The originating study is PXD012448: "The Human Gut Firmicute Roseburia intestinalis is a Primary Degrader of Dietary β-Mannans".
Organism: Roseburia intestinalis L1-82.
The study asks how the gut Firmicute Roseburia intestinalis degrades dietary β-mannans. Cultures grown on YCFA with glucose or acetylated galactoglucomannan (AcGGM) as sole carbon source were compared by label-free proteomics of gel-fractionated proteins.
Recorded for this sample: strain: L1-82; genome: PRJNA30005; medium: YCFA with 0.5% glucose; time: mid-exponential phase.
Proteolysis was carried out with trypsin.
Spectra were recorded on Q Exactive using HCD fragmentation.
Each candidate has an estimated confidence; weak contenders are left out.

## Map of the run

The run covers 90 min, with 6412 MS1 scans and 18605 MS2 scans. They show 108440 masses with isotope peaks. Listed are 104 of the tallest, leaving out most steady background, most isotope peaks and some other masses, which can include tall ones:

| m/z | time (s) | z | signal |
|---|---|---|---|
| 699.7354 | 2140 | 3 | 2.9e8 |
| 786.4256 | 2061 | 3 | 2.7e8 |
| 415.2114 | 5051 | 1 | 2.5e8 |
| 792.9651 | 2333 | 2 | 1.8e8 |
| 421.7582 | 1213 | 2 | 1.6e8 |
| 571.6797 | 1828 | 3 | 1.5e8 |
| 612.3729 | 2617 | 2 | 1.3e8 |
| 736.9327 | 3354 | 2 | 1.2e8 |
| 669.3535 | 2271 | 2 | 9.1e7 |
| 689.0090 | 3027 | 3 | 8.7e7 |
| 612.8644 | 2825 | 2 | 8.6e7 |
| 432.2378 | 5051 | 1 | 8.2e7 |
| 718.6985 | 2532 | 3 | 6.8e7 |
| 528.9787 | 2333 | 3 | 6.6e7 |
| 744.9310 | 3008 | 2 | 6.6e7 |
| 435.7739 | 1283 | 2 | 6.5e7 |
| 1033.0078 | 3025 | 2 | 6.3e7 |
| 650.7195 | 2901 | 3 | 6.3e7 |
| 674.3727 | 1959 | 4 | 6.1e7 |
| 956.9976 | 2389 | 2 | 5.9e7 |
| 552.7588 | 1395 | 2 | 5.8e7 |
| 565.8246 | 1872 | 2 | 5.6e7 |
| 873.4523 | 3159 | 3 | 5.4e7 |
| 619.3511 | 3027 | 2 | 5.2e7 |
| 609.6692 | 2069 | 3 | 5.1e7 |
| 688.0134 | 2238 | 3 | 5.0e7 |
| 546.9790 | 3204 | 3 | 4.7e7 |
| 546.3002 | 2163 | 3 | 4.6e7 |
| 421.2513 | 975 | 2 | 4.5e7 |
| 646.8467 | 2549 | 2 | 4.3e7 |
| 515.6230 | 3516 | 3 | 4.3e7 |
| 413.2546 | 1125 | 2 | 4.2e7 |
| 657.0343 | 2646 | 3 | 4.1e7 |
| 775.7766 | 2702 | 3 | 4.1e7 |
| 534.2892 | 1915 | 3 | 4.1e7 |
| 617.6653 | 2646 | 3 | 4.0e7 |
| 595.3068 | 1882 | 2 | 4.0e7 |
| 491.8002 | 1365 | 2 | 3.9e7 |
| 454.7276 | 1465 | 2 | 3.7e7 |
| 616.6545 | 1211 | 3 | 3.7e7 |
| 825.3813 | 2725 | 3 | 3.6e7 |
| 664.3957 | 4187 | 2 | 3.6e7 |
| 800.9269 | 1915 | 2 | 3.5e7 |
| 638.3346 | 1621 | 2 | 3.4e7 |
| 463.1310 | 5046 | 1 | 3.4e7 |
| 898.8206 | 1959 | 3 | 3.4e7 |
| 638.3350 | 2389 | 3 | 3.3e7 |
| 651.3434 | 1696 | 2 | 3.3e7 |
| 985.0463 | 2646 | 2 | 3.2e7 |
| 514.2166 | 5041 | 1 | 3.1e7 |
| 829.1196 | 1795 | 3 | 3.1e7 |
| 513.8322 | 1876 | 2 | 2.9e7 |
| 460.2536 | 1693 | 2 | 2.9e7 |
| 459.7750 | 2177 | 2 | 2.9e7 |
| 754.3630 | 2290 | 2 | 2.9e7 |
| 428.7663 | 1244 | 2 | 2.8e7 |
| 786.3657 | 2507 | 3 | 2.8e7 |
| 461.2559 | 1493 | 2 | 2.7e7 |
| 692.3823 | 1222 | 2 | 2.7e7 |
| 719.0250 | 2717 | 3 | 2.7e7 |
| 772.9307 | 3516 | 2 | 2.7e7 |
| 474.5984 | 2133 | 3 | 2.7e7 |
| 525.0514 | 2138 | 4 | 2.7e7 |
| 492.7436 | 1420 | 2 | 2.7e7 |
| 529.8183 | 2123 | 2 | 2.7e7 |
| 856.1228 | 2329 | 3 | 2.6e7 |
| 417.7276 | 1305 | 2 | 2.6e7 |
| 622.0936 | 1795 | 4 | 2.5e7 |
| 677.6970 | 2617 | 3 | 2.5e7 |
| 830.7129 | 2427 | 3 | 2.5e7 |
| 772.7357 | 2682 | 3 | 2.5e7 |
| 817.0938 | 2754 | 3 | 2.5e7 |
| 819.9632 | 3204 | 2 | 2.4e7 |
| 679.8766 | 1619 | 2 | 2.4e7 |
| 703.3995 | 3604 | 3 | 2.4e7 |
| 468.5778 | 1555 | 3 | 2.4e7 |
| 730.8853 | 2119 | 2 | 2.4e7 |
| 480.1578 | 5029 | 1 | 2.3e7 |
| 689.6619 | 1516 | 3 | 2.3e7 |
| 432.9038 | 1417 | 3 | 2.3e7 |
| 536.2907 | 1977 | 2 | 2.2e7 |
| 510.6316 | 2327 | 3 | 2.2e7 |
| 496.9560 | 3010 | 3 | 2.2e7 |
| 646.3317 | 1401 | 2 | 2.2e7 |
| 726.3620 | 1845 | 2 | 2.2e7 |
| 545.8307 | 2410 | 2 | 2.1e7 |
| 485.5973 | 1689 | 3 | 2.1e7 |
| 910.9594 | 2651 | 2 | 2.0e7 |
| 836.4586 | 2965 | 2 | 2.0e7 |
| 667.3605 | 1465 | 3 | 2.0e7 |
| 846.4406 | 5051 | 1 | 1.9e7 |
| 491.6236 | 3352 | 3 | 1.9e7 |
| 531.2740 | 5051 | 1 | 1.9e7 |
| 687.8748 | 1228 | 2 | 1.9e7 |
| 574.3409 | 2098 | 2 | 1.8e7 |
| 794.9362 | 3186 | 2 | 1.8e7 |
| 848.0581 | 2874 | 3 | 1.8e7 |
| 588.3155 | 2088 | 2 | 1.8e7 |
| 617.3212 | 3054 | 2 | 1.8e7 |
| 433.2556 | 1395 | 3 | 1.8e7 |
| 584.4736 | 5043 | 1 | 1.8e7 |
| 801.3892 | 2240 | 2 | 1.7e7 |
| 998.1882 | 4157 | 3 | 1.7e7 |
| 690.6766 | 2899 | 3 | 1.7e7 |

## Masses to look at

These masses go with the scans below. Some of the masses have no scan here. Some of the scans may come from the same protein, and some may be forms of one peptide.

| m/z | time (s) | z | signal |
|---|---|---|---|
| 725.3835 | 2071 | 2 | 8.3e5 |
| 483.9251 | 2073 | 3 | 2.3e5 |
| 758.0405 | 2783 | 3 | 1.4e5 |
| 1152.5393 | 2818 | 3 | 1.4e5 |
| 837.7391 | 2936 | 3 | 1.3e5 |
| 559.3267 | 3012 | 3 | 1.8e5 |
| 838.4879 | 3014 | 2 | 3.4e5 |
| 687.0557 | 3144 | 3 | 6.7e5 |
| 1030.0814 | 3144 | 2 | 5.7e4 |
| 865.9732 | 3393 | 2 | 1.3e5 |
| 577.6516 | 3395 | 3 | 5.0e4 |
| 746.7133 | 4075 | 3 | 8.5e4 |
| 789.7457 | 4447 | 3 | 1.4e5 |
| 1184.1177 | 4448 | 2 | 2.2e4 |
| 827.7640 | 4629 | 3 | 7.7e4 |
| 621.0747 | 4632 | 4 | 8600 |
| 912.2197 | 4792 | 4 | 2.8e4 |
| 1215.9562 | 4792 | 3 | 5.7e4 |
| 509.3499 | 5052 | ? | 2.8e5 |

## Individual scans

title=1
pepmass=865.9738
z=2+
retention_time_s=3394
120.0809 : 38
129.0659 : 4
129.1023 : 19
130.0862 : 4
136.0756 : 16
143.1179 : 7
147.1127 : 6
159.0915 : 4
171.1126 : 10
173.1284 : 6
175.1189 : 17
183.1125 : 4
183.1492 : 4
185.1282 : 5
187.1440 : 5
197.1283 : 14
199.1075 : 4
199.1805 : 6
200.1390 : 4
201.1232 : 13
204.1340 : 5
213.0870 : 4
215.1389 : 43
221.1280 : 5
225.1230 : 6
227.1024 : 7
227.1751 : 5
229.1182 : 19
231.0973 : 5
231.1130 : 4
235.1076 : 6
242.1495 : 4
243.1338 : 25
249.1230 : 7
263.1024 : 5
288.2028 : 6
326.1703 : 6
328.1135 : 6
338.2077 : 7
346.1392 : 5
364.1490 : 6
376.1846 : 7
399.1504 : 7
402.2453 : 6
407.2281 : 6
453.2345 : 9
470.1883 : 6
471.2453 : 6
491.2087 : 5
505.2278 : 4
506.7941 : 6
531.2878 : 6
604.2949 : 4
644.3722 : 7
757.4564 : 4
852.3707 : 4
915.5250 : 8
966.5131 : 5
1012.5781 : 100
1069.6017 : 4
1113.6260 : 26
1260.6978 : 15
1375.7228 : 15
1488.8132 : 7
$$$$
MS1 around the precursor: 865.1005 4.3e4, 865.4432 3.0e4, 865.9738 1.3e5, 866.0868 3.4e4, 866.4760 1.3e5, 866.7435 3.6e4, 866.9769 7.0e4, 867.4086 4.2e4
Ion assignments: 175.1189 y1 +R, 402.2453 y3 +LN, 531.2878 y4 +E, 644.3722 y5 +I, 757.4564 y6 +I, 915.5250 y8 +GT, 1012.5781 y9 +P, 506.7941 y9^2+, 1113.6260 y10 +T, 1260.6978 y11 +F, 1375.7228 y12 +D, 1488.8132 y13 +L, 243.1338 b2 +EI, 471.2453 b4 +LD, 225.1230 b2-H2O, 338.2077 b3-H2O, 453.2345 b4-H2O, 215.1389 a2, 171.1126 int TP-CO, 199.1075 int TP, 199.1805 int IL-CO, 201.1232 int LD-CO, 221.1280 int FT-CO, 227.1751 int IL, 229.1182 int LD, 231.1130 int FT-H2O, 235.1076 int DF-CO, 249.1230 int FT, 263.1024 int DF, 346.1392 int DFT-H2O, 364.1490 int DFT, 376.1846 int LDF, 120.0809 immonium F
Proposed sequence: EILDFTPGTIIELNR
Match confidence: firm
Other contenders: nothing close

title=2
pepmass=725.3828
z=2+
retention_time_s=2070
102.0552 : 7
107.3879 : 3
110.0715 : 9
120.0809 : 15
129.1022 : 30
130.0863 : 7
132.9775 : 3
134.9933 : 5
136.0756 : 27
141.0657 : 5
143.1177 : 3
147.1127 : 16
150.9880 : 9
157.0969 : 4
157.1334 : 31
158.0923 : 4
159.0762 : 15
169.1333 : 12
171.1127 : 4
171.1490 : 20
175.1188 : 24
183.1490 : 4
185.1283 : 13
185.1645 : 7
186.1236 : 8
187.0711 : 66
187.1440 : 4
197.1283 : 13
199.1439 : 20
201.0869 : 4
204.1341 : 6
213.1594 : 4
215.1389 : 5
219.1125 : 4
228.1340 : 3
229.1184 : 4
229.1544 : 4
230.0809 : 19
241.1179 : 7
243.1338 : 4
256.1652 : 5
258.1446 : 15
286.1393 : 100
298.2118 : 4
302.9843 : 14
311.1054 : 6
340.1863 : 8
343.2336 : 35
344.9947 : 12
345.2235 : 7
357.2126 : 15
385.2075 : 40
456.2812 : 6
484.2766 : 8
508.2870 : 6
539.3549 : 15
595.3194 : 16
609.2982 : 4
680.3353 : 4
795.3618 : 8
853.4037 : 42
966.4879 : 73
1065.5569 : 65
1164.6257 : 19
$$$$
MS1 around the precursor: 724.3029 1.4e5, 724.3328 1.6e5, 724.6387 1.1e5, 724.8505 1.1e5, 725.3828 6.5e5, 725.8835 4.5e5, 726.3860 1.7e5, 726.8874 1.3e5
Ion assignments: 175.1188 y1 +R, 345.2235 y3 +GI, 508.2870 y4 +Y, 595.3194 y5 +S, 853.4037 y7 +EE, 966.4879 y8 +I, 1065.5569 y9 +V, 1164.6257 y10 +V, 187.0711 b2 +GE, 286.1393 b3 +V, 385.2075 b4 +V, 484.2766 b5 +V, 158.0923 y1-NH3, 159.0762 a2, 258.1446 a3, 357.2126 a4, 456.2812 a5, 143.1177 int GI-CO, 171.1127 int GI, 171.1490 int VV-CO, 185.1645 int VI-CO, 199.1439 int VV, 213.1594 int VI, 215.1389 int IE-CO, 229.1184 int EV, 243.1338 int IE, 298.2118 int VVV, 102.0552 immonium E, 136.0756 immonium Y
Proposed sequence: GEVVVIEESYGIR
Match confidence: firm
Other contenders: nothing close

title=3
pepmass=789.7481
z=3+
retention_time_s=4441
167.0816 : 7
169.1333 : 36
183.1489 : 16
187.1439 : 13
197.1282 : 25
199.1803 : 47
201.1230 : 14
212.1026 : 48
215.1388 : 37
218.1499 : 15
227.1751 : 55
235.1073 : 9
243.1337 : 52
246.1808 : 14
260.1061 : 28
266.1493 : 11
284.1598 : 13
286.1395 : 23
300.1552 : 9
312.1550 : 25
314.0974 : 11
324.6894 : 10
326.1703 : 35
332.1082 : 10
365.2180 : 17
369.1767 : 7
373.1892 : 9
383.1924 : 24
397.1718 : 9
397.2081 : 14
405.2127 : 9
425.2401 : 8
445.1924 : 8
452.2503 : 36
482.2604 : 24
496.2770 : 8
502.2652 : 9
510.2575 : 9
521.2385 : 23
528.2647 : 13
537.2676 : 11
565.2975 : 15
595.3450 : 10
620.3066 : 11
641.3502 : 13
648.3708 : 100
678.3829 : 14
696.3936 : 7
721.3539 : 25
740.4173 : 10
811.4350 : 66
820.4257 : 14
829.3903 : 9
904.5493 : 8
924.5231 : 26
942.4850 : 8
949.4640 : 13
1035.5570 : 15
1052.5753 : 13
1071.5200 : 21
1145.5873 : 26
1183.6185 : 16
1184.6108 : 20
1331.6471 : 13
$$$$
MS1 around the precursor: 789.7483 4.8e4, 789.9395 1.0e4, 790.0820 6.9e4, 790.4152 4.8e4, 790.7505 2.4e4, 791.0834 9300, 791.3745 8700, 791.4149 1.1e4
Ion assignments: 218.1499 y2 +AK, 365.2180 y3 +F, 452.2503 y4 +S, 648.3708 y6 +PV, 324.6894 y6^2+, 811.4350 y7 +Y, 924.5231 y8 +L, 1052.5753 y9 +Q, 1183.6185 y10 +M, 243.1337 b2 +LE, 528.2647 b5 +IGD, 641.3502 b6 +L, 740.4173 b7 +V, 942.4850 b9 +DS, 1071.5200 b10 +E, 1184.6108 b11 +I, 201.1230 y2-NH3, 1035.5570 y9-NH3, 510.2575 b5-H2O, 215.1388 a2, 169.1333 int PV-CO, 197.1282 int PV, 235.1073 int SF, 260.1061 int MQ, 266.1493 int PVS-H2O, 284.1598 int PVS, 286.1395 int IGD, 300.1552 int EIG, 314.0974 int DSE-H2O, 332.1082 int DSE, 373.1892 int IMQ, 405.2127 int QLY, 445.1924 int DSEI, 502.2652 int QLYP
Proposed sequence: LEIGDLVDSEIMQLYPVSFAK
Match confidence: firm
Other contenders: nothing close

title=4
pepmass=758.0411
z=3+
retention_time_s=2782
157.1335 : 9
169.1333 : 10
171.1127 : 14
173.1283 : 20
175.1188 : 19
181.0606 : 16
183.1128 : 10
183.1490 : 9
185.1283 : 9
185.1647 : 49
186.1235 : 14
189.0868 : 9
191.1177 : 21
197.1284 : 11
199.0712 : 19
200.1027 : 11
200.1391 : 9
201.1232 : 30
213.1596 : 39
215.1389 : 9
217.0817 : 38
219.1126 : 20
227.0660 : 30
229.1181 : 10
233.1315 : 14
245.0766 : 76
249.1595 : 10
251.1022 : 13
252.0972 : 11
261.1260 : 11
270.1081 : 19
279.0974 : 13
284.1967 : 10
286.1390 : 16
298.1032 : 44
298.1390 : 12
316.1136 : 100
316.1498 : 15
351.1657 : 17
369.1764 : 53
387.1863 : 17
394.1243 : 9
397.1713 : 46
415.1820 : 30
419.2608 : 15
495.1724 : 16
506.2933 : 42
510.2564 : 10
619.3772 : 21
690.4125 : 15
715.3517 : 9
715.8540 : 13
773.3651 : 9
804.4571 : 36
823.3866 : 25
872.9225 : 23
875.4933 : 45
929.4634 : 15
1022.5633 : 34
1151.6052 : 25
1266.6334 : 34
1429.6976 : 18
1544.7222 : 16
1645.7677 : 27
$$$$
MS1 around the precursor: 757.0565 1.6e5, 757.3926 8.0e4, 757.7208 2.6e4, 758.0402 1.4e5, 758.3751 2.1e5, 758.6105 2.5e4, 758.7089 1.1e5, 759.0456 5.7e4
Ion assignments: 419.2608 y4, 506.2933 y5 +S, 619.3772 y6 +L, 690.4125 y7 +A, 804.4571 y8 +N, 875.4933 y9 +A, 1022.5633 y10 +F, 1151.6052 y11 +E, 1266.6334 y12 +D, 1429.6976 y13 +Y, 715.3517 y13^2+, 1544.7222 y14 +D, 1645.7677 y15 +T, 823.3866 y15^2+, 872.9225 y16^2+ +V, 929.4634 y17^2+ +I, 245.0766 b2 +ED, 316.1136 b3 +A, 415.1820 b4 +V, 227.0660 b2-H2O, 298.1032 b3-H2O, 397.1713 b4-H2O, 510.2564 b5-H2O, 217.0817 a2, 387.1863 a4, 157.1335 int AL-CO, 171.1127 int AV, 173.1283 int VT-CO, 183.1128 int VT-H2O, 185.1283 int AL, 185.1647 int VI-CO, 186.1235 int GK, 191.1177 int FA-CO, 201.1232 int VT, 213.1596 int VI, 219.1126 int FA, 251.1022 int DY-CO, 279.0974 int DY, 284.1967 int AVI, 286.1390 int DAV, 298.1390 int VTD-H2O, 316.1498 int VTD, 394.1243 int DYD, 495.1724 int TDYD, 715.8540 y13^2+ 13C
Proposed sequence: EDAVIVTDYDEFANALSSGKK
Match confidence: firm
Other contenders: nothing close

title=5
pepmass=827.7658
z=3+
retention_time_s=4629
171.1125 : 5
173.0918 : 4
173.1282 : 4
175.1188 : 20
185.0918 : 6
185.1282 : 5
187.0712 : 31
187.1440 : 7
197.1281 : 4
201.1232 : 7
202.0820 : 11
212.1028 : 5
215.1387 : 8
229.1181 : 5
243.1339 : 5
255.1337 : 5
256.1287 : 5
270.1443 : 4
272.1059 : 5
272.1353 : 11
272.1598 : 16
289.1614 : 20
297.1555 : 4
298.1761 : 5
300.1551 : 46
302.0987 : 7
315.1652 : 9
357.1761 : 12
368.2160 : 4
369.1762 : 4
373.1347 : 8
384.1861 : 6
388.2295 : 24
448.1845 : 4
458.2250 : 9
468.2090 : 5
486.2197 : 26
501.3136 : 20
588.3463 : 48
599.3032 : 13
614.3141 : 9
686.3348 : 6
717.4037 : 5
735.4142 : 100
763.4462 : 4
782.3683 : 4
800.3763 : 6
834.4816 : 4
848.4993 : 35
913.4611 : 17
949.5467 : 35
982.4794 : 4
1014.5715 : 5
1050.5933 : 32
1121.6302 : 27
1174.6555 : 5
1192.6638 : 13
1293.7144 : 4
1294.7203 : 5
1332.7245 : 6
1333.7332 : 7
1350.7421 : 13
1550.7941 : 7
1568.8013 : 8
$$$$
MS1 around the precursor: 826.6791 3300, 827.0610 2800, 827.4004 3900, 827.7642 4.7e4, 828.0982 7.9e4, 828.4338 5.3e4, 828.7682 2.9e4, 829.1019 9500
Ion assignments: 175.1188 y1 +R, 289.1614 y2 +N, 388.2295 y3 +V, 501.3136 y4 +L, 588.3463 y5 +S, 735.4142 y6 +F, 848.4993 y7 +L, 949.5467 y8 +T, 1050.5933 y9 +T, 1121.6302 y10 +A, 1192.6638 y11 +A, 1293.7144 y12 +T, 1350.7421 y13 +G, 1568.8013 y15 +SM, 187.0712 b2 +DA, 300.1551 b3 +I, 357.1761 b4 +G, 486.2197 b5 +E, 599.3032 b6 +I, 686.3348 b7 +S, 800.3763 b8 +N, 913.4611 b9 +I, 272.1353 y2-NH3, 717.4037 y6-H2O, 1174.6555 y11-H2O, 1332.7245 y13-H2O, 1550.7941 y15-H2O, 468.2090 b5-H2O, 782.3683 b8-H2O, 982.4794 b10-H2O, 272.1598 a3, 458.2250 a5, 171.1125 int IG, 173.0918 int TA, 173.1282 int IS-CO, 185.1282 int AI, 187.1440 int TL-CO, 197.1281 int TL-H2O, 201.1232 int IS, 202.0820 int SN, 215.1387 int TL, 243.1339 int EI, 297.1555 int ISN-H2O, 315.1652 int ISN, 1294.7203 y12 13C, 1333.7332 y13-H2O 13C
Proposed sequence: DAIGEISNISMGTAATTLFSLVNR
Match confidence: firm
Other contenders: nothing close

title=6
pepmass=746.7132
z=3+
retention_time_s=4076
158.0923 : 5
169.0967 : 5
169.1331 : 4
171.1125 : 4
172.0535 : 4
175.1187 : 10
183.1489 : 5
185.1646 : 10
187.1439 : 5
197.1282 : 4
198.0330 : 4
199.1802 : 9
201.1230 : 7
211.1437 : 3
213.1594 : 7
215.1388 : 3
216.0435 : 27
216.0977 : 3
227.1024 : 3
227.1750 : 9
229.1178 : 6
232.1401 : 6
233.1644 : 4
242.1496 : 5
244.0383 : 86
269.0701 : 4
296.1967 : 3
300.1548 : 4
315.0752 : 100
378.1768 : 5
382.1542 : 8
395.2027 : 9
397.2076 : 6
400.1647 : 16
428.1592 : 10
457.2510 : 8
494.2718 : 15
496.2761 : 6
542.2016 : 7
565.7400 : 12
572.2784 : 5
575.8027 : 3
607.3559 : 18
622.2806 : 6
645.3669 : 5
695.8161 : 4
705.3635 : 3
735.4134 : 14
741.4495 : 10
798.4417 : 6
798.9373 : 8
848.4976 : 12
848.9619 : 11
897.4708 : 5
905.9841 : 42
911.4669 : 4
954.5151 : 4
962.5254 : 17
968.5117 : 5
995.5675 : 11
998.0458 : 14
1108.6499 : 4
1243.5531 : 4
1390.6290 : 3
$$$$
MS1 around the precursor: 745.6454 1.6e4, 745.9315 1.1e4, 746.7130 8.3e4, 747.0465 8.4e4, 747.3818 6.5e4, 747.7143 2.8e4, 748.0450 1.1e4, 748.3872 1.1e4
Ion assignments: no ion series assigned
Proposed sequence: none found

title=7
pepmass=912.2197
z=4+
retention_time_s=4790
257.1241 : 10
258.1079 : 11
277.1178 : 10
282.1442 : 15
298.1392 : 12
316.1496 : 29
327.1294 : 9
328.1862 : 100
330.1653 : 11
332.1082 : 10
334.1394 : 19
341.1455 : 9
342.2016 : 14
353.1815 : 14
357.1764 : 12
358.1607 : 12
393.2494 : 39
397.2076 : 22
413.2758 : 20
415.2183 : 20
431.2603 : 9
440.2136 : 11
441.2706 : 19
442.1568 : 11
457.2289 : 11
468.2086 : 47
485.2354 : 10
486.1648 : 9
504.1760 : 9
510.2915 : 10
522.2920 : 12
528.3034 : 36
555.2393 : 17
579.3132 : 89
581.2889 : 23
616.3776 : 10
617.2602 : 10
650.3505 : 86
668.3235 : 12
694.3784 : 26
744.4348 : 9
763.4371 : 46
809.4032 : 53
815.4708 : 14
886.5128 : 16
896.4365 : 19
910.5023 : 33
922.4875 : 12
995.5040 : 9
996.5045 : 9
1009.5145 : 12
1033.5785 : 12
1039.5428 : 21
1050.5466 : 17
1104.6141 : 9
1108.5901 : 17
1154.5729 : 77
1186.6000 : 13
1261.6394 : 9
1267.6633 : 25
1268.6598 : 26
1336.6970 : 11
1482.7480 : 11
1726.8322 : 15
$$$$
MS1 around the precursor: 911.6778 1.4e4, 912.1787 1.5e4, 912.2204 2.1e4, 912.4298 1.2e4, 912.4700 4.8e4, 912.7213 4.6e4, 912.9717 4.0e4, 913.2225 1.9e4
Ion assignments: 393.2494 y3 +FVK, 522.2920 y4 +E, 579.3132 y5 +G, 650.3505 y6 +A, 763.4371 y7 +L, 910.5023 y8 +F, 1039.5428 y9 +E, 1154.5729 y10 +D, 1267.6633 y11 +I, 1482.7480 y13 +SQ, 328.1862 b3 +VID, 441.2706 b4 +I, 528.3034 b5 +S, 995.5040 b10, 1108.5901 b11 +L, 1336.6970 b13 +ID, 510.2915 b5-H2O, 413.2758 a4, 257.1241 int QQ, 258.1079 int AGE, 277.1178 int EF, 282.1442 int SPP, 298.1392 int DIS-H2O, 316.1496 int DIS, 330.1653 int TID, 332.1082 int DES, 334.1394 int GEF, 342.2016 int IDI, 353.1815 int PPSA, 357.1764 int DLQ, 358.1607 int IDE, 457.2289 int DLID, 468.2086 int PPSAD, 485.2354 int DLQQ, 581.2889 int PPSADL, 996.5045 b10 13C, 1268.6598 y11 13C
Proposed sequence: VIDISPPSADLIDLQQTIDESQIDEFLAGEFVK
Match confidence: firm
Other contenders: nothing close

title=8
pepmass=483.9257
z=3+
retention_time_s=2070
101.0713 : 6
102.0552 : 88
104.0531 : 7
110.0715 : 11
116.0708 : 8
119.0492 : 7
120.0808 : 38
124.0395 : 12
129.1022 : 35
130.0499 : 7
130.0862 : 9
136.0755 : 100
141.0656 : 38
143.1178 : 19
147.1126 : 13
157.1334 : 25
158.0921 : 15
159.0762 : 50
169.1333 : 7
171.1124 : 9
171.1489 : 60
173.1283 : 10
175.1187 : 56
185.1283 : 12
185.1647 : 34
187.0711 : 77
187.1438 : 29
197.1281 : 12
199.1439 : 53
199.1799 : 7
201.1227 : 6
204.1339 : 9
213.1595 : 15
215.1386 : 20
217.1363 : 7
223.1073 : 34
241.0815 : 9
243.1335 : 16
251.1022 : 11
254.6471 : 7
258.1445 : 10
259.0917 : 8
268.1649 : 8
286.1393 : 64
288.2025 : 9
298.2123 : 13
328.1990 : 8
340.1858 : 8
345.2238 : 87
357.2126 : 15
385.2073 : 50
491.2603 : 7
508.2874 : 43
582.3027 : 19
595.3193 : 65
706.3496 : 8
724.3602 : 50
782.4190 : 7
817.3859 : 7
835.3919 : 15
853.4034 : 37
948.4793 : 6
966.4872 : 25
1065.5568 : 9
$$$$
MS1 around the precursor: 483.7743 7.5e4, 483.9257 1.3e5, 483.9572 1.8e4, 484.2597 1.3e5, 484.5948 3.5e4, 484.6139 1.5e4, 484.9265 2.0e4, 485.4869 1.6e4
Same neutral mass as scan 2, at another charge and at about the same time. Shared peaks include scan 2's b4, y1, y3, y4, y5, y7, y8 and y9.
Ion assignments: 175.1187 y1 +R, 288.2025 y2 +I, 345.2238 y3 +G, 508.2874 y4 +Y, 254.6471 y4^2+, 595.3193 y5 +S, 724.3602 y6 +E, 853.4034 y7 +E, 966.4872 y8 +I, 1065.5568 y9 +V, 187.0711 b2 +GE, 286.1393 b3 +V, 385.2073 b4 +V, 158.0921 y1-NH3, 328.1990 y3-NH3, 491.2603 y4-NH3, 706.3496 y6-H2O, 835.3919 y7-H2O, 948.4793 y8-H2O, 159.0762 a2, 258.1445 a3, 357.2126 a4, 143.1178 int GI-CO, 171.1124 int GI, 171.1489 int VV-CO, 185.1647 int VI-CO, 199.1439 int VV, 213.1595 int VI, 215.1386 int IE-CO, 223.1073 int SY-CO, 241.0815 int EE-H2O, 243.1335 int IE, 251.1022 int SY, 259.0917 int EE, 298.2123 int VVV, 102.0552 immonium E, 136.0755 immonium Y
Proposed sequence: GEVVVIEESYGIR
Match confidence: firm
Other contenders: nothing close

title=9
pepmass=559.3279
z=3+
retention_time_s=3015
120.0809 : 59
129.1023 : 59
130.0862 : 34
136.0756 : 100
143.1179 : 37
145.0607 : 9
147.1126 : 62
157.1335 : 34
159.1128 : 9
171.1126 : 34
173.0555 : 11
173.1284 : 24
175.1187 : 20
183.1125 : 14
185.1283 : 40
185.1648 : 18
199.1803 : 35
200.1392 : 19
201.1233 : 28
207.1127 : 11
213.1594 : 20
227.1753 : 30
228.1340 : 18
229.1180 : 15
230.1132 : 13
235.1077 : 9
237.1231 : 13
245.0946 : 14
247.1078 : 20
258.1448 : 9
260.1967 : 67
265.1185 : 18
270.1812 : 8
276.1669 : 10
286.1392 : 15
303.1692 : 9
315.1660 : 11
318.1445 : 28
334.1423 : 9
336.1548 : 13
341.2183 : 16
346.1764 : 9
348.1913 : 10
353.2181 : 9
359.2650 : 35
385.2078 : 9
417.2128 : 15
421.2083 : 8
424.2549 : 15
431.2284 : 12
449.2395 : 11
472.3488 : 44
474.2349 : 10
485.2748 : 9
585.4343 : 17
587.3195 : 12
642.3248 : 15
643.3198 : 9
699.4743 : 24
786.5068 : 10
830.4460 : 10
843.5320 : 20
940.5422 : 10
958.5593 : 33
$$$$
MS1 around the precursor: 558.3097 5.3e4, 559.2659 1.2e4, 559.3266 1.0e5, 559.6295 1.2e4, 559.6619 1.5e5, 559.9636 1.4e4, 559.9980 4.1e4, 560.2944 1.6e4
Ion assignments: 147.1126 y1 +K, 260.1967 y2 +L, 359.2650 y3 +V, 472.3488 y4 +L, 585.4343 y5 +I, 699.4743 y6 +N, 786.5068 y7 +S, 843.5320 y8 +G, 958.5593 y9 +D, 185.1283 b2 +IA, 348.1913 b3 +Y, 449.2395 b4 +T, 129.1023 y1-H2O, 130.0862 y1-NH3, 940.5422 y9-H2O, 431.2284 b4-H2O, 587.3195 b6-H2O, 157.1335 a2, 143.1179 int GL-CO, 145.0607 int GS, 171.1126 int GL, 173.0555 int DG, 173.1284 int TV-CO, 183.1125 int TV-H2O, 185.1648 int LV-CO, 199.1803 int IL-CO, 200.1392 int NI-CO, 201.1233 int TV, 207.1127 int AY-CO, 213.1594 int LV, 227.1753 int IL, 228.1340 int NI, 229.1180 int LD, 235.1077 int AY, 237.1231 int YT-CO, 247.1078 int YT-H2O, 258.1448 int TVG, 265.1185 int YT, 270.1812 int VGL, 286.1392 int GLD, 315.1660 int SNI, 318.1445 int AYT-H2O, 336.1548 int AYT, 341.2183 int NIL, 385.2078 int VGLD, 421.2083 int YTVG, 136.0756 immonium Y
Proposed sequence: IAYTVGLDGSNILVLK
Match confidence: firm
Other contenders: nothing close

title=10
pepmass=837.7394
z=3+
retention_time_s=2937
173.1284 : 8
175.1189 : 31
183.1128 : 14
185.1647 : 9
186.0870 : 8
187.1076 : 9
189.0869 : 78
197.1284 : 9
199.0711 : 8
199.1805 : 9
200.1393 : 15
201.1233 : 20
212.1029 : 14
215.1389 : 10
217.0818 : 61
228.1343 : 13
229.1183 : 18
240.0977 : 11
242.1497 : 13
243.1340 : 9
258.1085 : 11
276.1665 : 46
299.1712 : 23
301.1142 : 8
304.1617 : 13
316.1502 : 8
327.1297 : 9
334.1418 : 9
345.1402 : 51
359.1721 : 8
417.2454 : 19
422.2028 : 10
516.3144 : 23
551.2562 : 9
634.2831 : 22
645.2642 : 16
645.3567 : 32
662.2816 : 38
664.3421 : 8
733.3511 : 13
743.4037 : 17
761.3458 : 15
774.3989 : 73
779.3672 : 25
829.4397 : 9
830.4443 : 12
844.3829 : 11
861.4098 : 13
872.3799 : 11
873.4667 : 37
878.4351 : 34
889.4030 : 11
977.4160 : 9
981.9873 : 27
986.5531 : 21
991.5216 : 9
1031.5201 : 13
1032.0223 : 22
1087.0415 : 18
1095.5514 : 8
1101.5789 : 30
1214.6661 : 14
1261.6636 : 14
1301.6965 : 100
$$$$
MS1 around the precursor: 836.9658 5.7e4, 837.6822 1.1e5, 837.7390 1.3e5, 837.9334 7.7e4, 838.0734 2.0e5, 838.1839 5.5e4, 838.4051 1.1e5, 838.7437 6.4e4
Ion assignments: no ion series assigned
Proposed sequence: none found

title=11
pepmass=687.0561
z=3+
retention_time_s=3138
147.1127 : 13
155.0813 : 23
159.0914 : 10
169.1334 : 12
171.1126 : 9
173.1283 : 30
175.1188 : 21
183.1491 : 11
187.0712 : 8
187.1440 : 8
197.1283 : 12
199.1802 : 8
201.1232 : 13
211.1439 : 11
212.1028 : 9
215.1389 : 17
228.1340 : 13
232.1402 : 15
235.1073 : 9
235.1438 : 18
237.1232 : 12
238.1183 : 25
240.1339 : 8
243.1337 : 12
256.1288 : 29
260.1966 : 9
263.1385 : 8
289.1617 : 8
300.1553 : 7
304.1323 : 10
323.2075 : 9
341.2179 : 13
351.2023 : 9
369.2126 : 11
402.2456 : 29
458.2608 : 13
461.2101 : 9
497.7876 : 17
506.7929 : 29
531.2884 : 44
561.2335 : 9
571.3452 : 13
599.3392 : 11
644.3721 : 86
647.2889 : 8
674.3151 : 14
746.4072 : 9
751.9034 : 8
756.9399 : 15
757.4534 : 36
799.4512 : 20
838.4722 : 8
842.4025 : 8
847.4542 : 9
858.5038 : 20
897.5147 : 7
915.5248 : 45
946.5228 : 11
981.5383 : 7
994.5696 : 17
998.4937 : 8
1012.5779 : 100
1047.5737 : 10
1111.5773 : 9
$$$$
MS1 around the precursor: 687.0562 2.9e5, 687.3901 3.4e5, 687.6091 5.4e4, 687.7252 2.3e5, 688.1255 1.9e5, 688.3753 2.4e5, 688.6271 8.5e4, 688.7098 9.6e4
Relative to scan 1, this peptide measures about 328.21 Da heavier. Recurring here: scan 1's y1, y3, y4, y5, y6, y8, y9 and y9^2+. Shifted by that mass: that scan's b2 to 571.3452 (b5 here), b4 to 799.4512 (b7 here).
Ion assignments: 175.1188 y1 +R, 289.1617 y2 +N, 402.2456 y3 +L, 531.2884 y4 +E, 644.3721 y5 +I, 757.4534 y6 +I, 858.5038 y7 +T, 915.5248 y8 +G, 1012.5779 y9 +P, 506.7929 y9^2+, 201.1232 b2 +SI, 458.2608 b4 +KE, 571.3452 b5 +I, 799.4512 b7 +LD, 946.5228 b8 +F, 1047.5737 b9 +T, 897.5147 y8-H2O, 994.5696 y9-H2O, 497.7876 y9-H2O^2+, 173.1283 a2, 155.0813 int PG, 187.1440 int TI-CO, 197.1283 int TI-H2O, 215.1389 int TI, 228.1340 int LN, 238.1183 int TPG-H2O, 243.1337 int EI, 256.1288 int TPG, 369.2126 int PGTI
Proposed sequence: SIKEILDFTPGTIIELNR
Match confidence: firm
Other contenders: nothing close

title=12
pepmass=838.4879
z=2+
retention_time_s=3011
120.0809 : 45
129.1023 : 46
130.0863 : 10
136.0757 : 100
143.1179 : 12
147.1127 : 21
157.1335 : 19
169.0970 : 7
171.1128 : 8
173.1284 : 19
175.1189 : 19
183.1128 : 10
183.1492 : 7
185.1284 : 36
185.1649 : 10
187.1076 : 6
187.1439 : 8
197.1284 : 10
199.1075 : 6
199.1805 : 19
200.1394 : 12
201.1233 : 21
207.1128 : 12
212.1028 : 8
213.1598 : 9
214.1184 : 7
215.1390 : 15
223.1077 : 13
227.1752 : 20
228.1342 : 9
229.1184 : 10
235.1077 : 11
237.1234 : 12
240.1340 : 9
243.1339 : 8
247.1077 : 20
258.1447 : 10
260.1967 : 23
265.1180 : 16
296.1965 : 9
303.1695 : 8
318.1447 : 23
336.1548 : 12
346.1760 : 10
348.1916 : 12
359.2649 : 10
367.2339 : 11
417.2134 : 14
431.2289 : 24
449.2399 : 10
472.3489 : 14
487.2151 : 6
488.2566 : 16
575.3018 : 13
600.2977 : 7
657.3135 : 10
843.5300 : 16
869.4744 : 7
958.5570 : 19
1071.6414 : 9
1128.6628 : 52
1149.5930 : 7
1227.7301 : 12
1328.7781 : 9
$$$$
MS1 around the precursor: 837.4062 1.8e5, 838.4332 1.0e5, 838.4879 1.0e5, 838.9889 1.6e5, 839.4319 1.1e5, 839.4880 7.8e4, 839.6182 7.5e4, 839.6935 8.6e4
Same neutral mass as scan 9, at another charge and at about the same time. Shared peaks include scan 9's b3, b4, y1, y2, y3, y4, y8 and y9.
Ion assignments: 147.1127 y1 +K, 260.1967 y2 +L, 359.2649 y3 +V, 472.3489 y4 +L, 843.5300 y8, 958.5570 y9 +D, 1071.6414 y10 +L, 1128.6628 y11 +G, 1227.7301 y12 +V, 1328.7781 y13 +T, 185.1284 b2 +IA, 348.1916 b3 +Y, 449.2399 b4 +T, 129.1023 y1-H2O, 130.0863 y1-NH3, 431.2289 b4-H2O, 157.1335 a2, 240.1340 int TVG-H2O, 258.1447 int TVG, 318.1447 int AYT-H2O, 336.1548 int AYT, 136.0757 immonium Y
Proposed sequence: IAYTVGLDGSNILVLK
Match confidence: firm
Other contenders: nothing close

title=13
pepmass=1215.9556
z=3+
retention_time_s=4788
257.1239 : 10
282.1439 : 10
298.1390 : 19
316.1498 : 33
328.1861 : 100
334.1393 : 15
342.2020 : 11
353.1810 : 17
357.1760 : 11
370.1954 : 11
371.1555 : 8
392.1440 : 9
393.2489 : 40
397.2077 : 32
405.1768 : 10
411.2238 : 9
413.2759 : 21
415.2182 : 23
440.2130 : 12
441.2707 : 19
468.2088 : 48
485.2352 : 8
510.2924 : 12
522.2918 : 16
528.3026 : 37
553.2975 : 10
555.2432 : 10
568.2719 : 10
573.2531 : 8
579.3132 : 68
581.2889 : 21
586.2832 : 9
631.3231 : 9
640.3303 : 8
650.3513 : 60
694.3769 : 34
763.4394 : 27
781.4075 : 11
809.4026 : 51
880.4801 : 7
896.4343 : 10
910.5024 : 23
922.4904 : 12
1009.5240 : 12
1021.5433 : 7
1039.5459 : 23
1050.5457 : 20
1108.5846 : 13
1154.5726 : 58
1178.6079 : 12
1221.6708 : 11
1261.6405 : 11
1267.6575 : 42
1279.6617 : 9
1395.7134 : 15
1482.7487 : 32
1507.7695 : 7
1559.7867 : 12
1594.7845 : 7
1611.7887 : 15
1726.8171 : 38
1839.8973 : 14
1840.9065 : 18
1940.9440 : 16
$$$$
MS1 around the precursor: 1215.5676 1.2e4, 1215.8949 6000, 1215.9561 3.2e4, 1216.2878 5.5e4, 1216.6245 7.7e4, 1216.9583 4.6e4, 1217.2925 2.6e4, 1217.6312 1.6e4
The same neutral mass as scan 7, at another charge and at about the same time. Recurring here: scan 7's y5, y6, y7, y8, y9, y10, y11 and y13.
Ion assignments: 393.2489 y3 +FVK, 522.2918 y4 +E, 579.3132 y5 +G, 650.3513 y6 +A, 763.4394 y7 +L, 910.5024 y8 +F, 1039.5459 y9 +E, 1154.5726 y10 +D, 1267.6575 y11 +I, 1395.7134 y12 +Q, 1482.7487 y13 +S, 1611.7887 y14 +E, 1726.8171 y15 +D, 1839.8973 y16 +I, 1940.9440 y17 +T, 1559.7867 y28^2+, 328.1861 b3 +VID, 441.2707 b4 +I, 528.3026 b5 +S, 880.4801 b9, 1108.5846 b11 +DL, 1221.6708 b12 +I, 1021.5433 y9-H2O, 510.2924 b5-H2O, 413.2759 a4, 257.1239 int QQ, 282.1439 int SPP, 298.1390 int DIS-H2O, 316.1498 int DIS, 334.1393 int GEF, 342.2020 int IDI, 353.1810 int PPSA, 357.1760 int DLQ, 371.1555 int PSAD, 392.1440 int DEF, 405.1768 int AGEF, 468.2088 int PPSAD, 485.2352 int DLQQ, 581.2889 int PPSADL, 1840.9065 y16 13C
Proposed sequence: VIDISPPSADLIDLQQTIDESQIDEFLAGEFVK
Match confidence: firm
Other contenders: nothing close

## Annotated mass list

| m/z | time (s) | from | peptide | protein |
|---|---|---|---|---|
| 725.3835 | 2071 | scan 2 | GEVVVIEESYGIR | fliN |
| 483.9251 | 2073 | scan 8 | GEVVVIEESYGIR | fliN |
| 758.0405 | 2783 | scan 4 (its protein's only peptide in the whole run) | EDAVIVTDYDEFANALSSGKK | Fibronectin type III domain protein (C7GEZ8) (rests on one peptide) |
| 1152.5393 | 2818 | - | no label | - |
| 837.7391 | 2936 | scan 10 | no label | - |
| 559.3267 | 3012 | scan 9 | IAYTVGLDGSNILVLK | fliN |
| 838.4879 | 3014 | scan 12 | IAYTVGLDGSNILVLK | fliN |
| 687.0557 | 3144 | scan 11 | SIKEILDFTPGTIIELNR | fliN |
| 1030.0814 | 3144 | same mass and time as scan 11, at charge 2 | SIKEILDFTPGTIIELNR | fliN |
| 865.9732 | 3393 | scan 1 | EILDFTPGTIIELNR | fliN |
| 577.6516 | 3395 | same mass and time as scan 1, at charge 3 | EILDFTPGTIIELNR | fliN |
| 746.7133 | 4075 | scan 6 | no label | - |
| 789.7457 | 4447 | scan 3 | LEIGDLVDSEIMQLYPVSFAK | fliN |
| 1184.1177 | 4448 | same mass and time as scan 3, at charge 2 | LEIGDLVDSEIMQLYPVSFAK | fliN |
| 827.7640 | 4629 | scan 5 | DAIGEISNISMGTAATTLFSLVNR | fliN |
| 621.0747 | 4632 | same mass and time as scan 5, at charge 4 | DAIGEISNISMGTAATTLFSLVNR | fliN |
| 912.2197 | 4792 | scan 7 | VIDISPPSADLIDLQQTIDESQIDEFLAGEFVK | fliN |
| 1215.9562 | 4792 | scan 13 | VIDISPPSADLIDLQQTIDESQIDEFLAGEFVK | fliN |
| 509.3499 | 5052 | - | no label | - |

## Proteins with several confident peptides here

- Scans 1, 2, 3, 5, 7, 8, 9, 11, 12 and 13: 7 peptides of Flagellar motor switch protein FliN (fliN, C7GBU7). These scans cover residues 34-57, 87-102, 155-187, 192-212, 339-356 and 374-386 of its 392 residues.